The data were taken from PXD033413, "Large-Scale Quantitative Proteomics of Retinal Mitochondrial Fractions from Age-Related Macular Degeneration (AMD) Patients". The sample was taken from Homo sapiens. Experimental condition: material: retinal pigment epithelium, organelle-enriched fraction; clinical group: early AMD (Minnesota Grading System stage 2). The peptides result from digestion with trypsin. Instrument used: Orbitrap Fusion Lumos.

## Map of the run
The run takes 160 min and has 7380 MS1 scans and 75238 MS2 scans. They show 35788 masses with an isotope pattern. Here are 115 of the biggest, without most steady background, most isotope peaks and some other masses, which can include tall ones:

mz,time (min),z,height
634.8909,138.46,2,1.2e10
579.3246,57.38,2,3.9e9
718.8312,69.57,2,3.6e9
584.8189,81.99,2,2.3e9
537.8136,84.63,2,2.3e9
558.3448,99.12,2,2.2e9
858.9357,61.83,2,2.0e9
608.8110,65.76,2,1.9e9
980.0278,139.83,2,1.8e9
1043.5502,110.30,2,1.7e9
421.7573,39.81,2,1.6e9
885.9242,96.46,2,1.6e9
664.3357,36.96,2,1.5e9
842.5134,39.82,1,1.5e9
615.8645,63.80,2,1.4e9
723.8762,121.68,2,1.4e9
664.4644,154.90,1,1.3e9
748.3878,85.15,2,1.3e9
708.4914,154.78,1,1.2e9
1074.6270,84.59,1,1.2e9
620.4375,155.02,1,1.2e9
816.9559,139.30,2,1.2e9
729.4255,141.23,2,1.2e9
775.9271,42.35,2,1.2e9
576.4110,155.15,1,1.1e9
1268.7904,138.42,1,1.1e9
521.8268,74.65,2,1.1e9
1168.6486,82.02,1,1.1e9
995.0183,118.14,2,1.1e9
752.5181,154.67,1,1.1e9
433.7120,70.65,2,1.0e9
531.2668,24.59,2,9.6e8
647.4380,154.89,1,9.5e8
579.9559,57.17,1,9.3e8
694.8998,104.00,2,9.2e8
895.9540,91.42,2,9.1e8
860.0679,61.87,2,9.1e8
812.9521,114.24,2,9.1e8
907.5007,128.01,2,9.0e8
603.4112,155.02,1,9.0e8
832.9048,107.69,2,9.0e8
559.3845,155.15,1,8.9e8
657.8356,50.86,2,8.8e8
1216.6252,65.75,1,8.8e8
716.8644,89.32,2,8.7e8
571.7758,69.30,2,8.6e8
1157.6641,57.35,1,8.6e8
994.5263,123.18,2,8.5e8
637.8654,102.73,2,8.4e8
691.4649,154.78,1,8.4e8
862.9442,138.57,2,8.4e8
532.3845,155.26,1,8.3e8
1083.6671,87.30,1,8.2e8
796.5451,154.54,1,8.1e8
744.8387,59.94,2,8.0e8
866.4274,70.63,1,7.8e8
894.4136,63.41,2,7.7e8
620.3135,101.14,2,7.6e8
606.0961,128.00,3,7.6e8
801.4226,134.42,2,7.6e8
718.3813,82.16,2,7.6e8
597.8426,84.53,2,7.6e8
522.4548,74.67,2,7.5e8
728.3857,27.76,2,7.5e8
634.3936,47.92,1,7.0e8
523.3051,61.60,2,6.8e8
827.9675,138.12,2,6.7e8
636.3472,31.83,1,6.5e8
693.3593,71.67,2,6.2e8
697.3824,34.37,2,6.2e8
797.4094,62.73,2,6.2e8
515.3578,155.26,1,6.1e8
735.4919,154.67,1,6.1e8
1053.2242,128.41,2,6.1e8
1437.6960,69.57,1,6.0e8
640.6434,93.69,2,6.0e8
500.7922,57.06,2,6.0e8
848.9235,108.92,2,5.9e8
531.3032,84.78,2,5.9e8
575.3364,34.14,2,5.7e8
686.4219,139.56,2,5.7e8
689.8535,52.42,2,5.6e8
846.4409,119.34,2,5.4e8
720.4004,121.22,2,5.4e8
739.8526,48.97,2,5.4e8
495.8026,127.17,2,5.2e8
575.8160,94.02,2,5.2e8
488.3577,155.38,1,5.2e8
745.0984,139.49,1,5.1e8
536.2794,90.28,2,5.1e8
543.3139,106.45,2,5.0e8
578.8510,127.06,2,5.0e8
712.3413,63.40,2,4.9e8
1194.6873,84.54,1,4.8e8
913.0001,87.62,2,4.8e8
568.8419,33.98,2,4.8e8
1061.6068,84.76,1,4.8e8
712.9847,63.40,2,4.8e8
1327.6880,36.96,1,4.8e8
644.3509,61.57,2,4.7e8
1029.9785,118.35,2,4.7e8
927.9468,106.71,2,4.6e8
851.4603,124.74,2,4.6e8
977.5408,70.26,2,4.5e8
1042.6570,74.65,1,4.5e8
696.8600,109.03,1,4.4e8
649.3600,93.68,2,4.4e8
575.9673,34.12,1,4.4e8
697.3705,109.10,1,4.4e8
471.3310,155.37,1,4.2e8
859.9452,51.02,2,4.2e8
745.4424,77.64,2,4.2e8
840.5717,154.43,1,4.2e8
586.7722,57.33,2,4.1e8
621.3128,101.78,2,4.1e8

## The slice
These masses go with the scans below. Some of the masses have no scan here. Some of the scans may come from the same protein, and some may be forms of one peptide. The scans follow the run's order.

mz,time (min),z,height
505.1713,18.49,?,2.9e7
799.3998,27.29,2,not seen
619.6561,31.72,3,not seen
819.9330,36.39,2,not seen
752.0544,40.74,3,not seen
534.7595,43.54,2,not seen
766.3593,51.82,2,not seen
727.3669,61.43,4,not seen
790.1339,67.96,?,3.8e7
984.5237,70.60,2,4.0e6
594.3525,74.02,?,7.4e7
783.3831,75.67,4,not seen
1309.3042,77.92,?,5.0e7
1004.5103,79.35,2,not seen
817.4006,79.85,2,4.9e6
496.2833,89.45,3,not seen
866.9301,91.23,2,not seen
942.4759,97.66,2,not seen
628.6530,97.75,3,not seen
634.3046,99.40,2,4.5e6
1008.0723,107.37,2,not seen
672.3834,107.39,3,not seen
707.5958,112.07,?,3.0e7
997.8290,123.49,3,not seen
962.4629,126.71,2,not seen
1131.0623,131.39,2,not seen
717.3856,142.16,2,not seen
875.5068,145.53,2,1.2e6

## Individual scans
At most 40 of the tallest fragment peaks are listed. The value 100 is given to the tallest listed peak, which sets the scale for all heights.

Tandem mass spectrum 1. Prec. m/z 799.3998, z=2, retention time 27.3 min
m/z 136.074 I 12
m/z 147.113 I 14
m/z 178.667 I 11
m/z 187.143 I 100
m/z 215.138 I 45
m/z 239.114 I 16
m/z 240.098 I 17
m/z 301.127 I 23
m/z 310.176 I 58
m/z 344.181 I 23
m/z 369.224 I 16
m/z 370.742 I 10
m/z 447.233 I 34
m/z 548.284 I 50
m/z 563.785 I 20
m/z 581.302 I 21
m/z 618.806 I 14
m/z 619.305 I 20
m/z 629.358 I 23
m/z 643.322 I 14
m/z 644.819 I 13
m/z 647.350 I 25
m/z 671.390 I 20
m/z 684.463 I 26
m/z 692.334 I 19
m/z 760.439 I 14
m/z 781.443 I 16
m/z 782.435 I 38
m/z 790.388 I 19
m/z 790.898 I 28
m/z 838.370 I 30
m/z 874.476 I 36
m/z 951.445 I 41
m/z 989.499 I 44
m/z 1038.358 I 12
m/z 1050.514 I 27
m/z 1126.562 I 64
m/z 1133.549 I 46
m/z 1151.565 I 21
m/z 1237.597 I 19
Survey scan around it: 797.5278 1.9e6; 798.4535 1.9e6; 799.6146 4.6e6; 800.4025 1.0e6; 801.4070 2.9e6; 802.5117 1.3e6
Candidate sequences:
  TLEQHDNIVTHYK (prob. 99%)
Source protein: General vesicular transport factor p115 (USO1, O60763)
Peak assignments: 136.074 = imm Y; 147.113 = y1; 187.143 = a2; 215.138 = b2; 239.114 = int(TH); 301.127 = int(HY); 310.176 = y2; 344.181 = b3; 447.233 = y3; 548.284 = y4; 563.785 = y9^2; 618.806 = y10-H2O^2; 619.305 = y10-NH3^2; 644.819 = b11^2; 647.350 = y5; 692.334 = y11^2; 760.439 = y6; 790.388 = precursor-H2O^2; 790.898 = precursor-NH3^2; 838.370 = b7; 874.476 = y7; 951.445 = b8; 989.499 = y8; 1050.514 = b9; 1126.562 = y9; 1133.549 = b10-H2O; 1151.565 = b10; 1237.597 = y10-NH3

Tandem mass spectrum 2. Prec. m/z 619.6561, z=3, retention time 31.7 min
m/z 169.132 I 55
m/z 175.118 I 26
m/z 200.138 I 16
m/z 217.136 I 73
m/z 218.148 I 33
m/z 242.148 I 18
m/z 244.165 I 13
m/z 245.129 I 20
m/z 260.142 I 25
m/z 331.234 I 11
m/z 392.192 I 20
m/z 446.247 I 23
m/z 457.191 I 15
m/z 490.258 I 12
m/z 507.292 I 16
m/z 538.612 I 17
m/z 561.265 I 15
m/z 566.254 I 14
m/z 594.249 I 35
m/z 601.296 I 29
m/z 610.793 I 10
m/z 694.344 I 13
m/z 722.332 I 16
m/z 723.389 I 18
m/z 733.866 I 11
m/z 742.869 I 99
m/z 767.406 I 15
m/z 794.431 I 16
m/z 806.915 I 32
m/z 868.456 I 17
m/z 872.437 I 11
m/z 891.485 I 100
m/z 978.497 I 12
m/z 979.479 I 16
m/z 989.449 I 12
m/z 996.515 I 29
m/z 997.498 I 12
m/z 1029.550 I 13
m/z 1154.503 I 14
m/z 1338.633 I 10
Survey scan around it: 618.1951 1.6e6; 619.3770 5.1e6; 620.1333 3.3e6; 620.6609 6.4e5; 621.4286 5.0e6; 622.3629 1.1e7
Candidate sequences:
  IMKPTEEHPAYTQIAK (prob. 99%)
Source protein: Secretory carrier-associated membrane protein 1 (SCAMP1, O15126)
Peak assignments: 200.138 = y2-H2O; 217.136 = a2; 218.148 = y2; 242.148 = int(QI); 245.129 = b2; 260.142 = int(MK); 331.234 = y3; 446.247 = y8^2; 457.191 = int(PTEE); 561.265 = int(PAYTQ); 594.249 = int(PTEEH); 694.344 = y12^2; 723.389 = y6; 733.866 = y13-H2O^2; 742.869 = y13^2; 794.431 = y7; 806.915 = y14^2; 872.437 = y15^2; 891.485 = y8

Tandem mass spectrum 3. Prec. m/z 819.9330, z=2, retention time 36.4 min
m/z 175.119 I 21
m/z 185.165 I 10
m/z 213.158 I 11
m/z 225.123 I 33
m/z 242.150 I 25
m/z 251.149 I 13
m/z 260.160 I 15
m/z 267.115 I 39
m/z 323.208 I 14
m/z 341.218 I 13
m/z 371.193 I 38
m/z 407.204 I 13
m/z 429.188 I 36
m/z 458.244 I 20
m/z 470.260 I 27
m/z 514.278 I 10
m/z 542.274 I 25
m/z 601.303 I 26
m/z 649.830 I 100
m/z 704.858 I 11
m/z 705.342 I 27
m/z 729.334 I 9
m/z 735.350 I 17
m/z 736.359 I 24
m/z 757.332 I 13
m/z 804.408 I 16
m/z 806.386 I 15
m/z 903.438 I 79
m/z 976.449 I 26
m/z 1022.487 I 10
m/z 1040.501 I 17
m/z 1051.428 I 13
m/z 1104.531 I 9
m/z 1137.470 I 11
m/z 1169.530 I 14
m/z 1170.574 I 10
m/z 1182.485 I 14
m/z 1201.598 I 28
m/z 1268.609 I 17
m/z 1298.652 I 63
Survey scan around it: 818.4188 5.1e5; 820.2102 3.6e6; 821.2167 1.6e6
Candidate sequences:
  VLQPPKGDVAAEC[Carbamidomethyl]VR (prob. 99%)
Source protein: Catechol O-methyltransferase domain-containing protein 1 (COMTD1, Q86VU5)
Peak assignments: 175.119 = y1; 185.165 = a2; 213.158 = b2; 242.150 = int(LQ); 323.208 = b3-H2O; 341.218 = b3; 371.193 = int(VAAE); 601.303 = y11^2; 649.830 = y12^2; 704.858 = y13-H2O^2; 804.408 = y7; 976.449 = y9; 1201.598 = y11; 1298.652 = y12

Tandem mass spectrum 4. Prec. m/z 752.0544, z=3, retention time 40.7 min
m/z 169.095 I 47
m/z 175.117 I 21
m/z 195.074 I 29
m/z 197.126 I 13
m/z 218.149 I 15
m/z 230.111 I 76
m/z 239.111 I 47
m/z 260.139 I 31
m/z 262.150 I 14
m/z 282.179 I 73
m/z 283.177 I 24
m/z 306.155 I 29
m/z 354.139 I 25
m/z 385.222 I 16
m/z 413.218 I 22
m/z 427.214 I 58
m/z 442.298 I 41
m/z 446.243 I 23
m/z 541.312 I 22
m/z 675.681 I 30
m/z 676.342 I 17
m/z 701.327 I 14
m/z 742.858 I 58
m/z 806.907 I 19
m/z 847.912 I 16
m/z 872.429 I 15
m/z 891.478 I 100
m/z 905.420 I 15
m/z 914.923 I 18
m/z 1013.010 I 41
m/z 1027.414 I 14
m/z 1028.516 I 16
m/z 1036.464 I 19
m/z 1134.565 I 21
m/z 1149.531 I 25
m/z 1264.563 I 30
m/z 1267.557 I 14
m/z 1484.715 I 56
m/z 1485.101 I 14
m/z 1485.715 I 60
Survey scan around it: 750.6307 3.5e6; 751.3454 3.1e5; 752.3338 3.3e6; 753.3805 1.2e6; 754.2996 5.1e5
Against scan 2, the neutral mass is about 397.19 Da heavier. Shared peaks include that scan's y2, y8, y8^2, y13^2, y14^2 and y15^2.
Candidate sequences:
  TQPAIMKPTEEHPAYTQIAK (prob. 90%)
Source protein: Secretory carrier-associated membrane protein 1 (SCAMP1, O15126)
Peak assignments: 218.149 = y2; 230.111 = b2; 282.179 = int(PAI); 413.218 = int(PAIM); 446.243 = y8^2; 541.312 = int(PAIMK); 675.681 = y18^3; 742.858 = y13^2; 806.907 = y14^2; 847.912 = b15^2; 872.429 = y15^2; 891.478 = y8; 1013.010 = y18^2; 1484.715 = y13; 1485.715 = y13 13C

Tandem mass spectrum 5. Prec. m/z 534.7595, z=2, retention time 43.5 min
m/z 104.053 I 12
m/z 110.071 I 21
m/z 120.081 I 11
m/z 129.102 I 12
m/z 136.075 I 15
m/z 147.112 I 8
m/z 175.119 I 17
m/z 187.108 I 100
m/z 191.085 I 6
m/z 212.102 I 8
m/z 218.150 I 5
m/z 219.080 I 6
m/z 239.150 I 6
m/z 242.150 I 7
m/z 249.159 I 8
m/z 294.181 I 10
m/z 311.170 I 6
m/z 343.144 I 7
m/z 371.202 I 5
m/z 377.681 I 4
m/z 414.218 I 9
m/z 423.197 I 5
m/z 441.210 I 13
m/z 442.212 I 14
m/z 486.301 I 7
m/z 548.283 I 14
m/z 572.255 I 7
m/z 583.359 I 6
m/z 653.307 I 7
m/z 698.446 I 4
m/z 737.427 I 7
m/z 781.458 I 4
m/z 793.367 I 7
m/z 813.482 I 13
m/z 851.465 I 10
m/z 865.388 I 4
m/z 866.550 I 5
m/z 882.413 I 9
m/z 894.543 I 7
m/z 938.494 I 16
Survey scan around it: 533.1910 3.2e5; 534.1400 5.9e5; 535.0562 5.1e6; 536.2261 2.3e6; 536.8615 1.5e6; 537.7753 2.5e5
Candidate sequences:
  MPNVPNTQPA (prob. 70%)
Source protein: Secretory carrier-associated membrane protein 1 (SCAMP1, O15126), if the peptide is right
Peak assignments: 104.053 = imm M; 187.108 = y2; 311.170 = int(PNV); 343.144 = b3; 414.218 = a4; 441.210 = int(PNTQ); 442.212 = b4; 653.307 = b6; 865.388 = b8-NH3; 882.413 = b8

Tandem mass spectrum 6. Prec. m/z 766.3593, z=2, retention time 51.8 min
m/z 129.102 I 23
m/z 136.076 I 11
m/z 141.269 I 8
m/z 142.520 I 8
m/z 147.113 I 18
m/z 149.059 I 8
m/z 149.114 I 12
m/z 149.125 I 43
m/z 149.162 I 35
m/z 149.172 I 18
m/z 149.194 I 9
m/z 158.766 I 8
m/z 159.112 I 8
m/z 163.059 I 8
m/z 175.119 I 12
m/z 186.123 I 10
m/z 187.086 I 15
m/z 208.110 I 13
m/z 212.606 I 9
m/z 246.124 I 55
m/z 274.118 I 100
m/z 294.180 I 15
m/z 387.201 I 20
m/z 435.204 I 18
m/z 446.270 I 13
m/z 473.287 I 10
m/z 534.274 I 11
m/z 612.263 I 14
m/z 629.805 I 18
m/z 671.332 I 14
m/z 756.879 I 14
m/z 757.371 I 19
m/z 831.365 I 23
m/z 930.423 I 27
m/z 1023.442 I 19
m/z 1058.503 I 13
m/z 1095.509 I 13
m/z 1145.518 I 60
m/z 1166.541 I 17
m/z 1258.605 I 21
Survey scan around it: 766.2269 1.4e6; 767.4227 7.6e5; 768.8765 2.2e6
Candidate sequences:
  SWLSQVC[Carbamidomethyl]HVC[Carbamidomethyl]QK (prob. 99%)
Source protein: Kinase suppressor of Ras 1 (KSR1, Q8IVT5)
Peak assignments: 129.102 = y1-H2O; 147.113 = y1; 246.124 = a2; 274.118 = b2; 387.201 = b3; 435.204 = y3; 534.274 = y4; 629.805 = y10^2; 671.332 = y5; 831.365 = y6; 930.423 = y7; 1058.503 = y8; 1145.518 = y9; 1258.605 = y10

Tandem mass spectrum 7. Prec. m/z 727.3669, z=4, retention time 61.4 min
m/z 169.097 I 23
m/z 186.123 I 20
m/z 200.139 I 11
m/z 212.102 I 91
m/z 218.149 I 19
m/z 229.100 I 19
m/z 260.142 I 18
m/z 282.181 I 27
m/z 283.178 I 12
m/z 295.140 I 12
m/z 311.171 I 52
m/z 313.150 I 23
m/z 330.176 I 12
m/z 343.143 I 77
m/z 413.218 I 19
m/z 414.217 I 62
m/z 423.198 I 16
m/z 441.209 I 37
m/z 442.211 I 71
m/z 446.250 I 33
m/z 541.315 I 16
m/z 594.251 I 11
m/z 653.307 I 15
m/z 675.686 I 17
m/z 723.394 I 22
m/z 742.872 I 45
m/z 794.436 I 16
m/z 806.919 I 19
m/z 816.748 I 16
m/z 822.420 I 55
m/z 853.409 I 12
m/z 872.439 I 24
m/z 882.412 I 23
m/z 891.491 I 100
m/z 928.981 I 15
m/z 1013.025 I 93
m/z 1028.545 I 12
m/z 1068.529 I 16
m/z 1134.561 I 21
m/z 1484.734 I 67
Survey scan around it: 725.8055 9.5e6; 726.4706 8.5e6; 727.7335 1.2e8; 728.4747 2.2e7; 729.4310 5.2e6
Against scan 4, this peptide measures about 652.30 Da heavier. Shared peaks include scan 4's y8, y8^2, y13, y13^2, y14^2, y15^2, y18^2 and y18^3. Shifted by that mass: that scan's b2 to 882.412 (b8 here).
Candidate sequences:
  MPNVPNTQPAIMKPTEEHPAYTQIAK (prob. 99%)
Source protein: Secretory carrier-associated membrane protein 1 (SCAMP1, O15126)
Peak assignments: 169.097 = int(PA); 200.139 = y2-H2O; 212.102 = int(PN); 218.149 = y2; 229.100 = b2; 260.142 = int(MK); 282.181 = int(PAI); 295.140 = int(PNT-H2O); 311.171 = int(PNV); 313.150 = int(PNT); 343.143 = b3; 413.218 = int(PAIM); 414.217 = a4; 441.209 = int(PNTQ); 442.211 = b4; 446.250 = y8^2; 541.315 = int(PAIMK); 594.251 = int(PTEEH); 653.307 = b6; 675.686 = y18^3; 742.872 = y13^2; 794.436 = y7; 806.919 = y14^2; 822.420 = y22^3; 872.439 = y15^2; 882.412 = b8; 891.491 = y8; 928.981 = y16^2; 1013.025 = y18^2; 1028.545 = y9; 1484.734 = y13

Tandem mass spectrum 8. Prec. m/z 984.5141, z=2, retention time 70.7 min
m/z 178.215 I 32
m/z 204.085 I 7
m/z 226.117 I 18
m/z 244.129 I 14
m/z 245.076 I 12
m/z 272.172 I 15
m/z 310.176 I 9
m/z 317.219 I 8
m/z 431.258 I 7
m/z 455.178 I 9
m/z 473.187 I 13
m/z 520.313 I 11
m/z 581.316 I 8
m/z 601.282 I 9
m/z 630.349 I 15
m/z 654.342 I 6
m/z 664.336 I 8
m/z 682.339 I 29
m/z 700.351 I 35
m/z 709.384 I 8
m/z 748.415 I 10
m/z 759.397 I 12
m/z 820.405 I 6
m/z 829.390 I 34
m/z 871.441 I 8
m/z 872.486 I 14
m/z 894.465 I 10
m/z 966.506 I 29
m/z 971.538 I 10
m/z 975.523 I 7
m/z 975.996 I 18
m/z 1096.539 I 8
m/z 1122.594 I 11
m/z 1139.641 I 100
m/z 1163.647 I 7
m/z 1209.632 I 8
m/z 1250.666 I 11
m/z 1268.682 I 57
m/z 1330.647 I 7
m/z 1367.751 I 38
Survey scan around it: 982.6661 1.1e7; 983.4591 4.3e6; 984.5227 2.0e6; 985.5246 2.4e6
Candidate sequences:
  EDLDKVEPAVIEAQNAVK (prob. 99%)
Source protein: Cytoplasmic dynein 1 heavy chain 1 (DYNC1H1, Q14204)
Peak assignments: 244.129 = int(DK); 245.076 = b2; 317.219 = y3; 431.258 = y4; 455.178 = b4-H2O; 473.187 = b4; 601.282 = b5; 630.349 = y6; 682.339 = b6-H2O; 700.351 = b6; 759.397 = y7; 829.390 = b7; 872.486 = y8; 975.996 = precursor-NH3^2; 1096.539 = b10; 1139.641 = y11; 1209.632 = b11; 1250.666 = y12-H2O; 1268.682 = y12; 1367.751 = y13

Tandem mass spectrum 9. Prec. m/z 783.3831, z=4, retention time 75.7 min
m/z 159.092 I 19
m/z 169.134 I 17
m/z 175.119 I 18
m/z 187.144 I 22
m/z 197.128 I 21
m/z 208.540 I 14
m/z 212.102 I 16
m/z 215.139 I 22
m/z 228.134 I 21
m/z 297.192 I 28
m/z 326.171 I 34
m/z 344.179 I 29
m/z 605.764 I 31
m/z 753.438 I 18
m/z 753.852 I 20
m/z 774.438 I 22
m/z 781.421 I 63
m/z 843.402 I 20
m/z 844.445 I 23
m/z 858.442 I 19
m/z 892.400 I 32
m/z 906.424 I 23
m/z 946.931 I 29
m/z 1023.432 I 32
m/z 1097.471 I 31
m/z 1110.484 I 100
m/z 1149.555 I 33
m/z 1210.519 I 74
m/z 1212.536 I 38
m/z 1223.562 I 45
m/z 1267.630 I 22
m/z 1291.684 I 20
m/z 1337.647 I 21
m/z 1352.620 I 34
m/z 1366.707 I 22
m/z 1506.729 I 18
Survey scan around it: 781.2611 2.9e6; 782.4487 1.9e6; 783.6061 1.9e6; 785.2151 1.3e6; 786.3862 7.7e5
Candidate sequences:
  KAAPDAQVPPEYVWAPAKPPEETSDHADL picked at isotope +1 (prob. 60%)
Source protein: Selenoprotein M (SELENOM, Q8WWX9), if the peptide is right
Peak assignments: 159.092 = imm W; 297.192 = int(PAK); 605.764 = y11^2; 753.852 = y14^2; 781.421 = b8; 1210.519 = y11; 1267.630 = b12; 1366.707 = b13

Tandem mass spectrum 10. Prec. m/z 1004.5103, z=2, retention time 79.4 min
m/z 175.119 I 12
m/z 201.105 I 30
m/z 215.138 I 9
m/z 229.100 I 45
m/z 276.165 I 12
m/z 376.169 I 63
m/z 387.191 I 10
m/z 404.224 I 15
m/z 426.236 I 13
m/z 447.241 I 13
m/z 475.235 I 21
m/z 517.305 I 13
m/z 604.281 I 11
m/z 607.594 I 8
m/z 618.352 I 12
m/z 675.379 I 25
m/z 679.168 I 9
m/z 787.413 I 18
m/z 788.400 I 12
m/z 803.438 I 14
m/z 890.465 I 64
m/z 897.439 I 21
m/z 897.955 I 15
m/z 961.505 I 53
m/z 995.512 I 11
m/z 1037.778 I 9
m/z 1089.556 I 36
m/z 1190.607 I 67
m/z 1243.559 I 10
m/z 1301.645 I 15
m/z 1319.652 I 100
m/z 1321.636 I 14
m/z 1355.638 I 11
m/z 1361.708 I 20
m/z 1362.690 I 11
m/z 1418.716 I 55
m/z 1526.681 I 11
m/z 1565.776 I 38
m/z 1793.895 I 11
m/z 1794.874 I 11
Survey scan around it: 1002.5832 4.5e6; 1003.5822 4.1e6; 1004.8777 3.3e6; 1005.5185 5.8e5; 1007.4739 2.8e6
Candidate sequences:
  LTPMFVETQASQGTLQTR (prob. 99%)
Source protein: DNA-dependent protein kinase catalytic subunit (PRKDC, P78527)
Peak assignments: 175.119 = y1; 201.105 = int(PM-CO); 215.138 = b2; 229.100 = int(PM); 276.165 = y2; 376.169 = int(PMF); 387.191 = y3-NH3; 404.224 = y3; 475.235 = int(PMFV); 517.305 = y4; 604.281 = int(PMFVE); 618.352 = y5; 675.379 = y6; 803.438 = y7; 890.465 = y8; 897.439 = y16^2; 961.505 = y9; 995.512 = precursor-H2O^2; 1089.556 = y10; 1190.607 = y11; 1301.645 = y12-H2O; 1319.652 = y12; 1418.716 = y13; 1565.776 = y14; 1793.895 = y16

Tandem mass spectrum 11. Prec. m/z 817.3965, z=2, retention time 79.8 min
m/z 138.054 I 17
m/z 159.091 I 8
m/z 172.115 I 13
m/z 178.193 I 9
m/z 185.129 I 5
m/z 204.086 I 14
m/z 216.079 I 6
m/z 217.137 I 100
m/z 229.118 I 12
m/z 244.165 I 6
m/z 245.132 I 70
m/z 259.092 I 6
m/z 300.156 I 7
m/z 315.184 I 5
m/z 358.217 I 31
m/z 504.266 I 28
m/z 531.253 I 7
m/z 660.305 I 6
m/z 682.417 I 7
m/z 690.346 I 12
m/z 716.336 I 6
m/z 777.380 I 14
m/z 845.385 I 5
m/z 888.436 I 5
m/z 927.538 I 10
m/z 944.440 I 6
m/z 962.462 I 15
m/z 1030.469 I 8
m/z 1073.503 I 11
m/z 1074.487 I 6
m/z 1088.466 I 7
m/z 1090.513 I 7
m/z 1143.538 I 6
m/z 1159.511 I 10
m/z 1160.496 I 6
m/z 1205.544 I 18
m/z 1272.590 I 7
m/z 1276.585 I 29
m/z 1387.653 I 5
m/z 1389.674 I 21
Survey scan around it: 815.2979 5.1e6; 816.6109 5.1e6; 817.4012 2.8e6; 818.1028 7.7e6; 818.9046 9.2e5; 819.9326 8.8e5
Candidate sequences:
  MLLADQGQSWKEEV (prob. 99%)
Source protein: Glutathione S-transferase P (GSTP1, P09211)
Peak assignments: 159.091 = imm W; 185.129 = int(LA); 217.137 = a2; 229.118 = y2-H2O; 245.132 = b2; 259.092 = int(EE); 300.156 = int(LAD); 315.184 = int(WK); 358.217 = b3; 504.266 = y4; 531.253 = int(SWKE); 690.346 = y5; 777.380 = y6; 944.440 = b9; 962.462 = y8; 1073.503 = y9-NH3; 1090.513 = y9; 1205.544 = y10; 1276.585 = y11; 1387.653 = b12; 1389.674 = y12

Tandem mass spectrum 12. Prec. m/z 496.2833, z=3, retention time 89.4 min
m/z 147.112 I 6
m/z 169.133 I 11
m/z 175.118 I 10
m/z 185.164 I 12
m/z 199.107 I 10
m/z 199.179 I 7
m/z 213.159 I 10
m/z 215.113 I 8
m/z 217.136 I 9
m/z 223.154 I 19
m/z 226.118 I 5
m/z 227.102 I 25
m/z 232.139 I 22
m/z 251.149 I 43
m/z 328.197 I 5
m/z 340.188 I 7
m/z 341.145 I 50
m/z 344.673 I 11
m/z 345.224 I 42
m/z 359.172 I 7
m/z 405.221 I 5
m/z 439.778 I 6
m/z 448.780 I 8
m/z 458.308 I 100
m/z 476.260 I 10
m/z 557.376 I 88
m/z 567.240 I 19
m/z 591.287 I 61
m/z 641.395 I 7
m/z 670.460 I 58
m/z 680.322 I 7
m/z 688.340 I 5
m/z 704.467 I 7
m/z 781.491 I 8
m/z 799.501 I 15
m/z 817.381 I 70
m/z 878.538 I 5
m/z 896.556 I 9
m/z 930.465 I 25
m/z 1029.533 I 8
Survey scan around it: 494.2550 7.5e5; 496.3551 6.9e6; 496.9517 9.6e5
Candidate sequences:
  HLPGADPELVLLGR (prob. 99%)
Source protein: Selenoprotein M (SELENOM, Q8WWX9)
Peak assignments: 175.118 = y1; 185.164 = int(LV-CO); 199.107 = int(PE-CO); 213.159 = int(LV); 215.113 = y2-NH3; 223.154 = a2; 226.118 = int(PGA); 227.102 = int(PE); 232.139 = y2; 251.149 = b2; 328.197 = y3-NH3; 340.188 = int(PEL); 341.145 = int(PGAD); 344.673 = b7^2; 345.224 = y3; 405.221 = b4; 439.778 = y8-H2O^2; 448.780 = y8^2; 458.308 = y4; 476.260 = b5; 557.376 = y5; 567.240 = int(PGADPE); 591.287 = b6; 670.460 = y6; 688.340 = b7; 781.491 = y7-H2O; 799.501 = y7; 817.381 = b8; 878.538 = y8-H2O; 896.556 = y8; 930.465 = b9; 1029.533 = b10

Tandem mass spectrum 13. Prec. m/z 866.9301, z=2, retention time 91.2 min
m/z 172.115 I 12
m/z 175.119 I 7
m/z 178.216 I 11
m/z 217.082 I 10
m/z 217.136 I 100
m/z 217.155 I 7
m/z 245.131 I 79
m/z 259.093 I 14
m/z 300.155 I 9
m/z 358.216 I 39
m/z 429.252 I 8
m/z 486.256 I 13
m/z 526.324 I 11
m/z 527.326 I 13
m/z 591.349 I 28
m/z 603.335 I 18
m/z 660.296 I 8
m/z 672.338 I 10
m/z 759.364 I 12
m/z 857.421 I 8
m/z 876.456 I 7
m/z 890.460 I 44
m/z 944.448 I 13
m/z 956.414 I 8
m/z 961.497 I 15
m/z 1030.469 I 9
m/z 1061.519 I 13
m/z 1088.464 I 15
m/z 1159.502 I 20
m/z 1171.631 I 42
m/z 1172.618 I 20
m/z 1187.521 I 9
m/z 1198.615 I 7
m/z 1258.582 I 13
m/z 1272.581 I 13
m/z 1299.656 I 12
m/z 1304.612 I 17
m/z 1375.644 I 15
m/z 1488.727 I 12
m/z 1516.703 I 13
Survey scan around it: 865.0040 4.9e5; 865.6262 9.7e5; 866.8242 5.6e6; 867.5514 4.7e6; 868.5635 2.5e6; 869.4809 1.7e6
Against scan 11, the neutral mass is about 99.07 Da heavier. The peaks in common include that scan's b2, b3 and b9. Moved by the same mass: scan 11's y4 to 603.335 (y5 here), y8 to 1061.519 (y9 here), y10 to 1304.612 (y11 here), y11 to 1375.644 (y12 here), y12 to 1488.727 (y13 here).
Candidate sequences:
  MLLADQGQSWKEEVV (prob. 99%)
Source protein: Glutathione S-transferase P (GSTP1, P09211)
Peak assignments: 217.136 = a2; 217.155 = y2; 245.131 = b2; 259.093 = int(EE); 300.155 = int(LAD); 358.216 = b3; 429.252 = b4; 486.256 = int(KEEV); 603.335 = y5; 672.338 = b6; 857.421 = b8; 944.448 = b9; 1061.519 = y9; 1304.612 = y11; 1375.644 = y12; 1488.727 = y13; 1516.703 = b13

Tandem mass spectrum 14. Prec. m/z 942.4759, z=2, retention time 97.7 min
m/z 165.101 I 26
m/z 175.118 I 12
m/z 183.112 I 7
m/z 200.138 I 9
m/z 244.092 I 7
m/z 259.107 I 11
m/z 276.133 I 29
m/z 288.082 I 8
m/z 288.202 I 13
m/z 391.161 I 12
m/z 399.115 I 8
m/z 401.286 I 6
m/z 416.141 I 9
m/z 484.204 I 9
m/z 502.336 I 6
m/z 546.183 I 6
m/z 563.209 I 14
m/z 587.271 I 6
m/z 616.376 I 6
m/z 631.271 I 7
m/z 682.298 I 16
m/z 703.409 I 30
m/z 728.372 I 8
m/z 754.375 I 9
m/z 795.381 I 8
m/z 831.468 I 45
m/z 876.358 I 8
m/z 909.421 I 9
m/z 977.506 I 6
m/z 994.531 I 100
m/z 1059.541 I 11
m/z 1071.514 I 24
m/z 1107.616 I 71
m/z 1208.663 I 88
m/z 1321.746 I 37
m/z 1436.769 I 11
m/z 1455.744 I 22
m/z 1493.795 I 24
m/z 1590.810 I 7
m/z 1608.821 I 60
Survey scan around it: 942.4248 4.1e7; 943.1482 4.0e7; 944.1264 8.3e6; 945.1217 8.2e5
Candidate sequences:
  FQDGDLTLYQSNTILR (prob. 99%)
Source protein: Glutathione S-transferase P (GSTP1, P09211)
Peak assignments: 175.118 = y1; 244.092 = int(QD); 259.107 = b2-NH3; 276.133 = b2; 288.082 = int(DGD); 288.202 = y2; 391.161 = b3; 401.286 = y3; 416.141 = int(QDGD); 502.336 = y4; 546.183 = b5-NH3; 563.209 = b5; 616.376 = y5; 703.409 = y6; 831.468 = y7; 977.506 = y8-NH3; 994.531 = y8; 1107.616 = y9; 1208.663 = y10; 1321.746 = y11; 1436.769 = y12; 1493.795 = y13; 1590.810 = y14-H2O; 1608.821 = y14

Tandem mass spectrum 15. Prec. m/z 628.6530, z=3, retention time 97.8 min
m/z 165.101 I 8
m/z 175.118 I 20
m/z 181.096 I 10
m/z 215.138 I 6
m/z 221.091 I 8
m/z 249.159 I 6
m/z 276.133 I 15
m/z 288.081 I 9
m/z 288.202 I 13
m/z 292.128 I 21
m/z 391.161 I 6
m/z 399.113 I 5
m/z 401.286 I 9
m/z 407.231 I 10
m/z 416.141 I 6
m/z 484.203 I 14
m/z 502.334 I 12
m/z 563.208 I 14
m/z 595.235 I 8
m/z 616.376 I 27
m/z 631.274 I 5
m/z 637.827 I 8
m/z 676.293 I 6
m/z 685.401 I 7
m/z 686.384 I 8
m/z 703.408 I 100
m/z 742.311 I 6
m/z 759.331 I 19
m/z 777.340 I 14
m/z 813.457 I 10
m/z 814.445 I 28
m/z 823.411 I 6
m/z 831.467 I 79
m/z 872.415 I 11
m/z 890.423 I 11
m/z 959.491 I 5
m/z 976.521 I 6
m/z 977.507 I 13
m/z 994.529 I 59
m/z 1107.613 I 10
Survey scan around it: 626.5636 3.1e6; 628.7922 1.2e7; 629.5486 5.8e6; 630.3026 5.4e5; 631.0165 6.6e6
The same neutral mass as scan 14, in a different charge state and at about the same time. The peaks in common include that scan's y2, y3, y4, y5, y6, y7, y8 and y9.
Candidate sequences:
  FQDGDLTLYQSNTILR (prob. 99%)
Source protein: Glutathione S-transferase P (GSTP1, P09211)
Peak assignments: 175.118 = y1; 215.138 = int(LT); 276.133 = b2; 288.081 = int(DGD); 288.202 = y2; 292.128 = int(YQ); 391.161 = b3; 401.286 = y3; 407.231 = y7-H2O^2; 416.141 = int(QDGD); 502.334 = y4; 563.208 = b5; 616.376 = y5; 676.293 = b6; 685.401 = y6-H2O; 686.384 = y6-NH3; 703.408 = y6; 759.331 = b7-H2O; 777.340 = b7; 813.457 = y7-H2O; 814.445 = y7-NH3; 831.467 = y7; 872.415 = b8-H2O; 890.423 = b8; 976.521 = y8-H2O; 977.507 = y8-NH3; 994.529 = y8; 1107.613 = y9

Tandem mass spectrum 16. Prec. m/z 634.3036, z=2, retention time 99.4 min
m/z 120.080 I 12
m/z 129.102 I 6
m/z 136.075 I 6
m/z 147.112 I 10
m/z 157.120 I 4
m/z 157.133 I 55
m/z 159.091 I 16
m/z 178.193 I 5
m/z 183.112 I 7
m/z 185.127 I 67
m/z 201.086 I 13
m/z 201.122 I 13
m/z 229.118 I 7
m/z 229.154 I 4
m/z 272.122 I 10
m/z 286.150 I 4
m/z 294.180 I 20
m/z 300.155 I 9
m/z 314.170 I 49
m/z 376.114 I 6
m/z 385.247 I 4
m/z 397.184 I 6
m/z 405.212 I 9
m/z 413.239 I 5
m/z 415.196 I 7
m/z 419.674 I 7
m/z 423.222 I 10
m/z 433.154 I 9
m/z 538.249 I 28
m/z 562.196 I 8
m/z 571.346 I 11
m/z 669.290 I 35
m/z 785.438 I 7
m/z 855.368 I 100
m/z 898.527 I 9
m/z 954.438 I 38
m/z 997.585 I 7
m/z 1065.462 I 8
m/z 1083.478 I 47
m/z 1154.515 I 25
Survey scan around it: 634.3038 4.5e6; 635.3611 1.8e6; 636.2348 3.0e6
Candidate sequences:
  LAEVWMDEFK (prob. 99%)
Source protein: Polypeptide N-acetylgalactosaminyltransferase 1 (GALNT1, Q10472) (or a close relative)
Peak assignments: 120.080 = imm F; 129.102 = y1-H2O; 147.112 = y1; 157.133 = a2; 159.091 = imm W; 185.127 = b2; 201.086 = int(AE); 201.122 = int(EV-CO); 229.118 = int(EV); 294.180 = y2; 300.155 = int(AEV); 314.170 = b3; 376.114 = int(MDE); 397.184 = int(EVW-H2O); 405.212 = y3-H2O; 413.239 = b4; 415.196 = int(EVW); 419.674 = y6-NH3^2; 423.222 = y3; 433.154 = int(WMD); 538.249 = y4; 562.196 = int(WMDE); 669.290 = y5; 855.368 = y6; 954.438 = y7; 1065.462 = y8-H2O; 1083.478 = y8; 1154.515 = y9

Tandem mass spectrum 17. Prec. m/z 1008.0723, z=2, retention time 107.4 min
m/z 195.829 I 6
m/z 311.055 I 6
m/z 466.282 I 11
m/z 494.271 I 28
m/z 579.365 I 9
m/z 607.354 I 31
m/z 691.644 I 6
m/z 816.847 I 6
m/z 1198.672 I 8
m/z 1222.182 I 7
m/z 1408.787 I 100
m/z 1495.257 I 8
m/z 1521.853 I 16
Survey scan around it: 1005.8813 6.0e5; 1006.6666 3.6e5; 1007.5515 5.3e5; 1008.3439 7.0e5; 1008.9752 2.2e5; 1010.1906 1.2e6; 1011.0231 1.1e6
Candidate sequences:
  ALTAHLPLGQEVNLAQLAR (prob. 60%)
Source protein: Peroxisomal ATPase PEX6 (PEX6, Q13608), if the peptide is right
Peak assignments: 494.271 = b5; 607.354 = b6; 1408.787 = y13

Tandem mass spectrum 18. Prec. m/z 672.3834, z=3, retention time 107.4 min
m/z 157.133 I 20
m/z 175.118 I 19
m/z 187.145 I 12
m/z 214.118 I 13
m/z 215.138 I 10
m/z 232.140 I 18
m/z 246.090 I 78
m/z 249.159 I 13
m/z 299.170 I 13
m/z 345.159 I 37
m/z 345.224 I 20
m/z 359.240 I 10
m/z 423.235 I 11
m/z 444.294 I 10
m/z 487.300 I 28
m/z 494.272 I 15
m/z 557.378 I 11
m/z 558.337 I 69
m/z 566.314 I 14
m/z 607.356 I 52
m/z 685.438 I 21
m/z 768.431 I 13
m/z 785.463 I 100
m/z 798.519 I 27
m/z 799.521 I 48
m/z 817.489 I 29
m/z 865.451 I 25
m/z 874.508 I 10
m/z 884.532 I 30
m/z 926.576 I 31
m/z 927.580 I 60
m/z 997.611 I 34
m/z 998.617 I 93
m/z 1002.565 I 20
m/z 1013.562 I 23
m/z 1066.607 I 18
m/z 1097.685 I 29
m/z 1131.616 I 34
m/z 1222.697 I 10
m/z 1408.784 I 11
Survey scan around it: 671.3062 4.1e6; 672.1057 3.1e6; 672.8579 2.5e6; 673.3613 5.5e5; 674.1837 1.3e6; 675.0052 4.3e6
Candidate sequences:
  ALTAHLPLGQEVNLAQLAR (prob. 98%)
Source protein: Peroxisomal ATPase PEX6 (PEX6, Q13608)
Peak assignments: 157.133 = a2; 175.118 = y1; 187.145 = int(LT-CO); 214.118 = int(VN); 215.138 = int(LT); 299.170 = int(LGQ); 359.240 = y3; 423.235 = int(LTAH); 487.300 = y4; 494.272 = b5; 558.337 = y5; 566.314 = b11^2; 607.356 = b6; 768.431 = y7-NH3; 785.463 = y7; 817.489 = b8; 874.508 = b9; 884.532 = y8; 1002.565 = b10; 1013.562 = y9; 1131.616 = b11; 1408.784 = y13
Another precursor seems to contribute: MNVAQLQLVLGR/2 at m/z 671.39, with 232.140 = y2; 246.090 = b2; 345.159 = b3; 345.224 = y3; 444.294 = y4; 557.378 = y5; 685.438 = y6; 798.519 = y7; 926.576 = y8; 997.611 = y9

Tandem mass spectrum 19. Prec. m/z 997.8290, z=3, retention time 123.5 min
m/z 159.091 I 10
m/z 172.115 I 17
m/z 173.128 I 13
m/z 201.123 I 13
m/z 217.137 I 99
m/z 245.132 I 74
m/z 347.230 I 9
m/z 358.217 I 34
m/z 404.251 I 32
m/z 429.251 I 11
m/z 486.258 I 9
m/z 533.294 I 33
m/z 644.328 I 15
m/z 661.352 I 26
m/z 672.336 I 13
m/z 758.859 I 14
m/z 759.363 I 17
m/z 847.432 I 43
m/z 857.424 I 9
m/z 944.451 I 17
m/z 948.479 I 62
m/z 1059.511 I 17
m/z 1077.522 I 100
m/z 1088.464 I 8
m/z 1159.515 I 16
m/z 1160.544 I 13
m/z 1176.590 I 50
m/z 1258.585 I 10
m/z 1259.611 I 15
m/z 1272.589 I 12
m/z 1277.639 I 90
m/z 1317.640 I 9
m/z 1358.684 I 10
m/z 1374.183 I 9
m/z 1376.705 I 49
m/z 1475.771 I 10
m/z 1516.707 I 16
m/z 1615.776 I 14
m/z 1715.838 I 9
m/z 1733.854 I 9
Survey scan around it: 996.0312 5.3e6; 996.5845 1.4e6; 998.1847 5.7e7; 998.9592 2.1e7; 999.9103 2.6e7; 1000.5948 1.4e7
Relative to scan 13, the neutral mass is about 1258.62 Da heavier. Recurring here: that scan's b2, b3, b4, b6, b8, b9 and b13. Shifted by that mass: that scan's y2 to 1475.771 (y13 here).
Candidate sequences:
  MLLADQGQSWKEEVVTVETWQEGSLK (prob. 99%)
Source protein: Glutathione S-transferase P (GSTP1, P09211)
Peak assignments: 159.091 = imm W; 173.128 = int(VT-CO); 201.123 = int(VT); 217.137 = a2; 245.132 = b2; 347.230 = y3; 358.217 = b3; 404.251 = y4; 429.251 = b4; 486.258 = int(KEEV); 533.294 = y5; 644.328 = y6-NH3; 661.352 = y6; 672.336 = b6; 758.859 = b13^2; 759.363 = b13^2 13C; 847.432 = y7; 857.424 = b8; 944.451 = b9; 948.479 = y8; 1059.511 = y9-H2O; 1077.522 = y9; 1176.590 = y10; 1277.639 = y11; 1317.640 = y23^2; 1358.684 = y12-H2O; 1374.183 = y24^2; 1376.705 = y12; 1475.771 = y13; 1516.707 = b13; 1615.776 = b14; 1715.838 = y15-H2O; 1733.854 = y15

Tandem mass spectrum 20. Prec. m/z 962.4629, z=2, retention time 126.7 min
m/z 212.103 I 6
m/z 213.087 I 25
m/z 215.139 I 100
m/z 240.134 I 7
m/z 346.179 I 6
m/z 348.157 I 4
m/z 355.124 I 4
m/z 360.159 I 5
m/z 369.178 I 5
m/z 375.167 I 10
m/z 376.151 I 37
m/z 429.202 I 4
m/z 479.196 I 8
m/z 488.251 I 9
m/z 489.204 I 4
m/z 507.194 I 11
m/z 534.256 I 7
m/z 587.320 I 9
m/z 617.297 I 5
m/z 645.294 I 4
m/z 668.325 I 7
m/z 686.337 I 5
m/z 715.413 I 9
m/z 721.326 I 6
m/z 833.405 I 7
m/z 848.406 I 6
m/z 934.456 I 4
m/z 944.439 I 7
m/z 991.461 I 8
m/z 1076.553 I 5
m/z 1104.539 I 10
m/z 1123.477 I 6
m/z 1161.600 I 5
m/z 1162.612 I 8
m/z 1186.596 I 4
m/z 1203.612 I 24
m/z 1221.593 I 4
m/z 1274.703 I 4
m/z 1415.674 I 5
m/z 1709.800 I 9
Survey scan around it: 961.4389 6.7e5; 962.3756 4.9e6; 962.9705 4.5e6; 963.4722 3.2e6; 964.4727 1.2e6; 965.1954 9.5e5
Candidate sequences:
  MDLEKPNYIVPDYMPV (prob. 99%)
Source protein: Cytoplasmic dynein 1 heavy chain 1 (DYNC1H1, Q14204)
Peak assignments: 212.103 = int(PN); 213.087 = int(PD); 215.139 = y2; 346.179 = y3; 360.159 = b3; 375.167 = int(PNY); 376.151 = int(PDY); 488.251 = int(PNYI); 489.204 = b4; 507.194 = int(PDYM); 587.320 = int(PNYIV); 617.297 = b5; 721.326 = y6; 991.461 = b8; 1104.539 = b9; 1186.596 = b10-NH3; 1203.612 = b10; 1415.674 = b12; 1709.800 = b14

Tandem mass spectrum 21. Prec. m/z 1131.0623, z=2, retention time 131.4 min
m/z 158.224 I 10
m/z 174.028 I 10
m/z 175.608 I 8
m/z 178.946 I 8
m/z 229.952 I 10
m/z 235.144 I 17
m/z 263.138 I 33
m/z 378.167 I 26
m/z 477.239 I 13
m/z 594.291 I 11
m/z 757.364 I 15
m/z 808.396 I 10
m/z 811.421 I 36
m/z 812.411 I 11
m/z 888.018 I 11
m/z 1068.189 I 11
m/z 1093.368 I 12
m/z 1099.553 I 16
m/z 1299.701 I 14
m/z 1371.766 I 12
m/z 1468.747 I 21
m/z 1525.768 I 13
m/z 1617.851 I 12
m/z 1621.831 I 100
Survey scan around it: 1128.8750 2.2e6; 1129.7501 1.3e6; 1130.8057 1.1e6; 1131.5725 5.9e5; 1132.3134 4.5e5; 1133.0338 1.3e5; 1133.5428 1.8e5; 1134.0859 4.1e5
Candidate sequences:
  VYVDYPGPASLTQIYGTFNR (prob. 90%)
Source protein: Cytoplasmic dynein 1 heavy chain 1 (DYNC1H1, Q14204)
Peak assignments: 235.144 = a2; 263.138 = b2; 378.167 = int(YVD); 477.239 = b4; 757.364 = y6; 811.421 = y15^2; 1099.553 = y9; 1621.831 = y15

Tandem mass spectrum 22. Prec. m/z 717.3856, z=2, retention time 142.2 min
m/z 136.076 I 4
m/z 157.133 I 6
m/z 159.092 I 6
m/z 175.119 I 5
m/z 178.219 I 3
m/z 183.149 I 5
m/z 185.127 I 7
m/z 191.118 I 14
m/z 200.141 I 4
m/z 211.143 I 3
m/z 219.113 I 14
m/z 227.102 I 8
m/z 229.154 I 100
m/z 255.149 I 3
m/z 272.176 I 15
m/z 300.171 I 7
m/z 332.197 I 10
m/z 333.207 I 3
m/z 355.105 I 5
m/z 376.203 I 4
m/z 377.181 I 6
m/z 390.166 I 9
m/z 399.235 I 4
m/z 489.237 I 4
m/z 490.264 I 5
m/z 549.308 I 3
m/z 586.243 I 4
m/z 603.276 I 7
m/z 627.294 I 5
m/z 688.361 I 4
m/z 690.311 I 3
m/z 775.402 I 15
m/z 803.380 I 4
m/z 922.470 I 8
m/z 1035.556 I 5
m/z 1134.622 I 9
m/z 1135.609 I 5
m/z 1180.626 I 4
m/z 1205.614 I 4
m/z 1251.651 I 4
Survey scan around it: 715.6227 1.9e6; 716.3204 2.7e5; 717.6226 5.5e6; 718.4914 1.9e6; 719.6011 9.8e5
Candidate sequences:
  AFLASPEYVNLPI (prob. 70%)
Source protein: Glutathione S-transferase P (GSTP1, P09211), if the peptide is right
Peak assignments: 136.076 = imm Y; 157.133 = int(LA-CO); 185.127 = int(LA); 191.118 = a2; 211.143 = y2-H2O; 219.113 = b2; 227.102 = int(PE); 229.154 = y2; 332.197 = b3; 377.181 = int(YVN); 390.166 = int(PEY); 490.264 = b5; 603.276 = int(PEYVN); 1205.614 = b11

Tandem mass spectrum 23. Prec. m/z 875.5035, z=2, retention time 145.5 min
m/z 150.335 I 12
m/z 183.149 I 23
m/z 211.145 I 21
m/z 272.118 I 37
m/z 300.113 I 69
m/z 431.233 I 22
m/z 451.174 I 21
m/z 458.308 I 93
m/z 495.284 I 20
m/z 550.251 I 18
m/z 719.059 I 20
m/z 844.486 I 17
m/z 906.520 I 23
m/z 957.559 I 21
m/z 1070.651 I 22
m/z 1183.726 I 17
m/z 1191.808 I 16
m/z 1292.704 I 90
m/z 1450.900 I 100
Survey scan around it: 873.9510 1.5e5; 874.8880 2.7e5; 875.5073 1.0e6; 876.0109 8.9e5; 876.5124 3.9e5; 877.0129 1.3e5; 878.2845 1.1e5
Candidate sequences:
  C[Pyro-carbamidomethyl]RPAVLLLTAVDLLGR (prob. 40%)
Source protein: Peroxisomal ATPase PEX6 (PEX6, Q13608), if the peptide is right
Peak assignments: 272.118 = a2; 300.113 = b2; 451.174 = b4-NH3; 458.308 = y4; 495.284 = b9-H2O^2; 550.251 = b5-NH3; 844.486 = y8; 906.520 = b8; 957.559 = y9; 1070.651 = y10; 1183.726 = y11; 1292.704 = b12; 1450.900 = y14

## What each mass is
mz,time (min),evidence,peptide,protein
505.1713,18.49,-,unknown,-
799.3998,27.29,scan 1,TLEQHDNIVTHYK,USO1
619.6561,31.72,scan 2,IMKPTEEHPAYTQIAK,SCAMP1
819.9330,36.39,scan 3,VLQPPKGDVAAEC[Carbamidomethyl]VR,COMTD1
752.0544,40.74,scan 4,TQPAIMKPTEEHPAYTQIAK,SCAMP1
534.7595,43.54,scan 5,MPNVPNTQPA (uncertain),"SCAMP1, if the peptide is right"
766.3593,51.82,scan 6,SWLSQVC[Carbamidomethyl]HVC[Carbamidomethyl]QK,KSR1
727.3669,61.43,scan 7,MPNVPNTQPAIMKPTEEHPAYTQIAK,SCAMP1
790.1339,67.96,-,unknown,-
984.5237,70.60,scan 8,EDLDKVEPAVIEAQNAVK,DYNC1H1
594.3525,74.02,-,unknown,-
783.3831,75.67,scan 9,KAAPDAQVPPEYVWAPAKPPEETSDHADL picked at isotope +1 (uncertain),"SELENOM, if the peptide is right"
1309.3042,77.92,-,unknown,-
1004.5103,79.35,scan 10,LTPMFVETQASQGTLQTR,PRKDC
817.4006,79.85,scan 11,MLLADQGQSWKEEV,GSTP1
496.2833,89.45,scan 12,HLPGADPELVLLGR,SELENOM
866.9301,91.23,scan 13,MLLADQGQSWKEEVV,GSTP1
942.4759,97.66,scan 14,FQDGDLTLYQSNTILR,GSTP1
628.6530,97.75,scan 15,FQDGDLTLYQSNTILR,GSTP1
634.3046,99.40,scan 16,LAEVWMDEFK,GALNT1 (or a close relative)
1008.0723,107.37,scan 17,ALTAHLPLGQEVNLAQLAR (uncertain),"PEX6, if the peptide is right"
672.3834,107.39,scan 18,ALTAHLPLGQEVNLAQLAR,PEX6
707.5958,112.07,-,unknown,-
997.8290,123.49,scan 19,MLLADQGQSWKEEVVTVETWQEGSLK,GSTP1
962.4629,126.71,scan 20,MDLEKPNYIVPDYMPV,DYNC1H1
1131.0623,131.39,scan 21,VYVDYPGPASLTQIYGTFNR,DYNC1H1
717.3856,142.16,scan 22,AFLASPEYVNLPI (uncertain),"GSTP1, if the peptide is right"
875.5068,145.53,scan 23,C[Pyro-carbamidomethyl]RPAVLLLTAVDLLGR (only a guess),"PEX6, if the peptide is right"

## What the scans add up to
- Scans 2, 4 and 7: 3 peptides of Secretory carrier-associated membrane protein 1 (SCAMP1, O15126). These scans cover residues 53-78 of its 338 residues. Scan 5 may belong here too.
- Scans 8, 20 and 21: 3 peptides of Cytoplasmic dynein 1 heavy chain 1 (DYNC1H1, Q14204). These scans cover residues 2734-2753, 3113-3128 and 3280-3297 of its 4646 residues.
- Scans 11, 13, 14, 15 and 19: 4 peptides of Glutathione S-transferase P (GSTP1, P09211). These scans cover residues 20-45 and 56-71 of its 210 residues. Scan 22 may belong here too.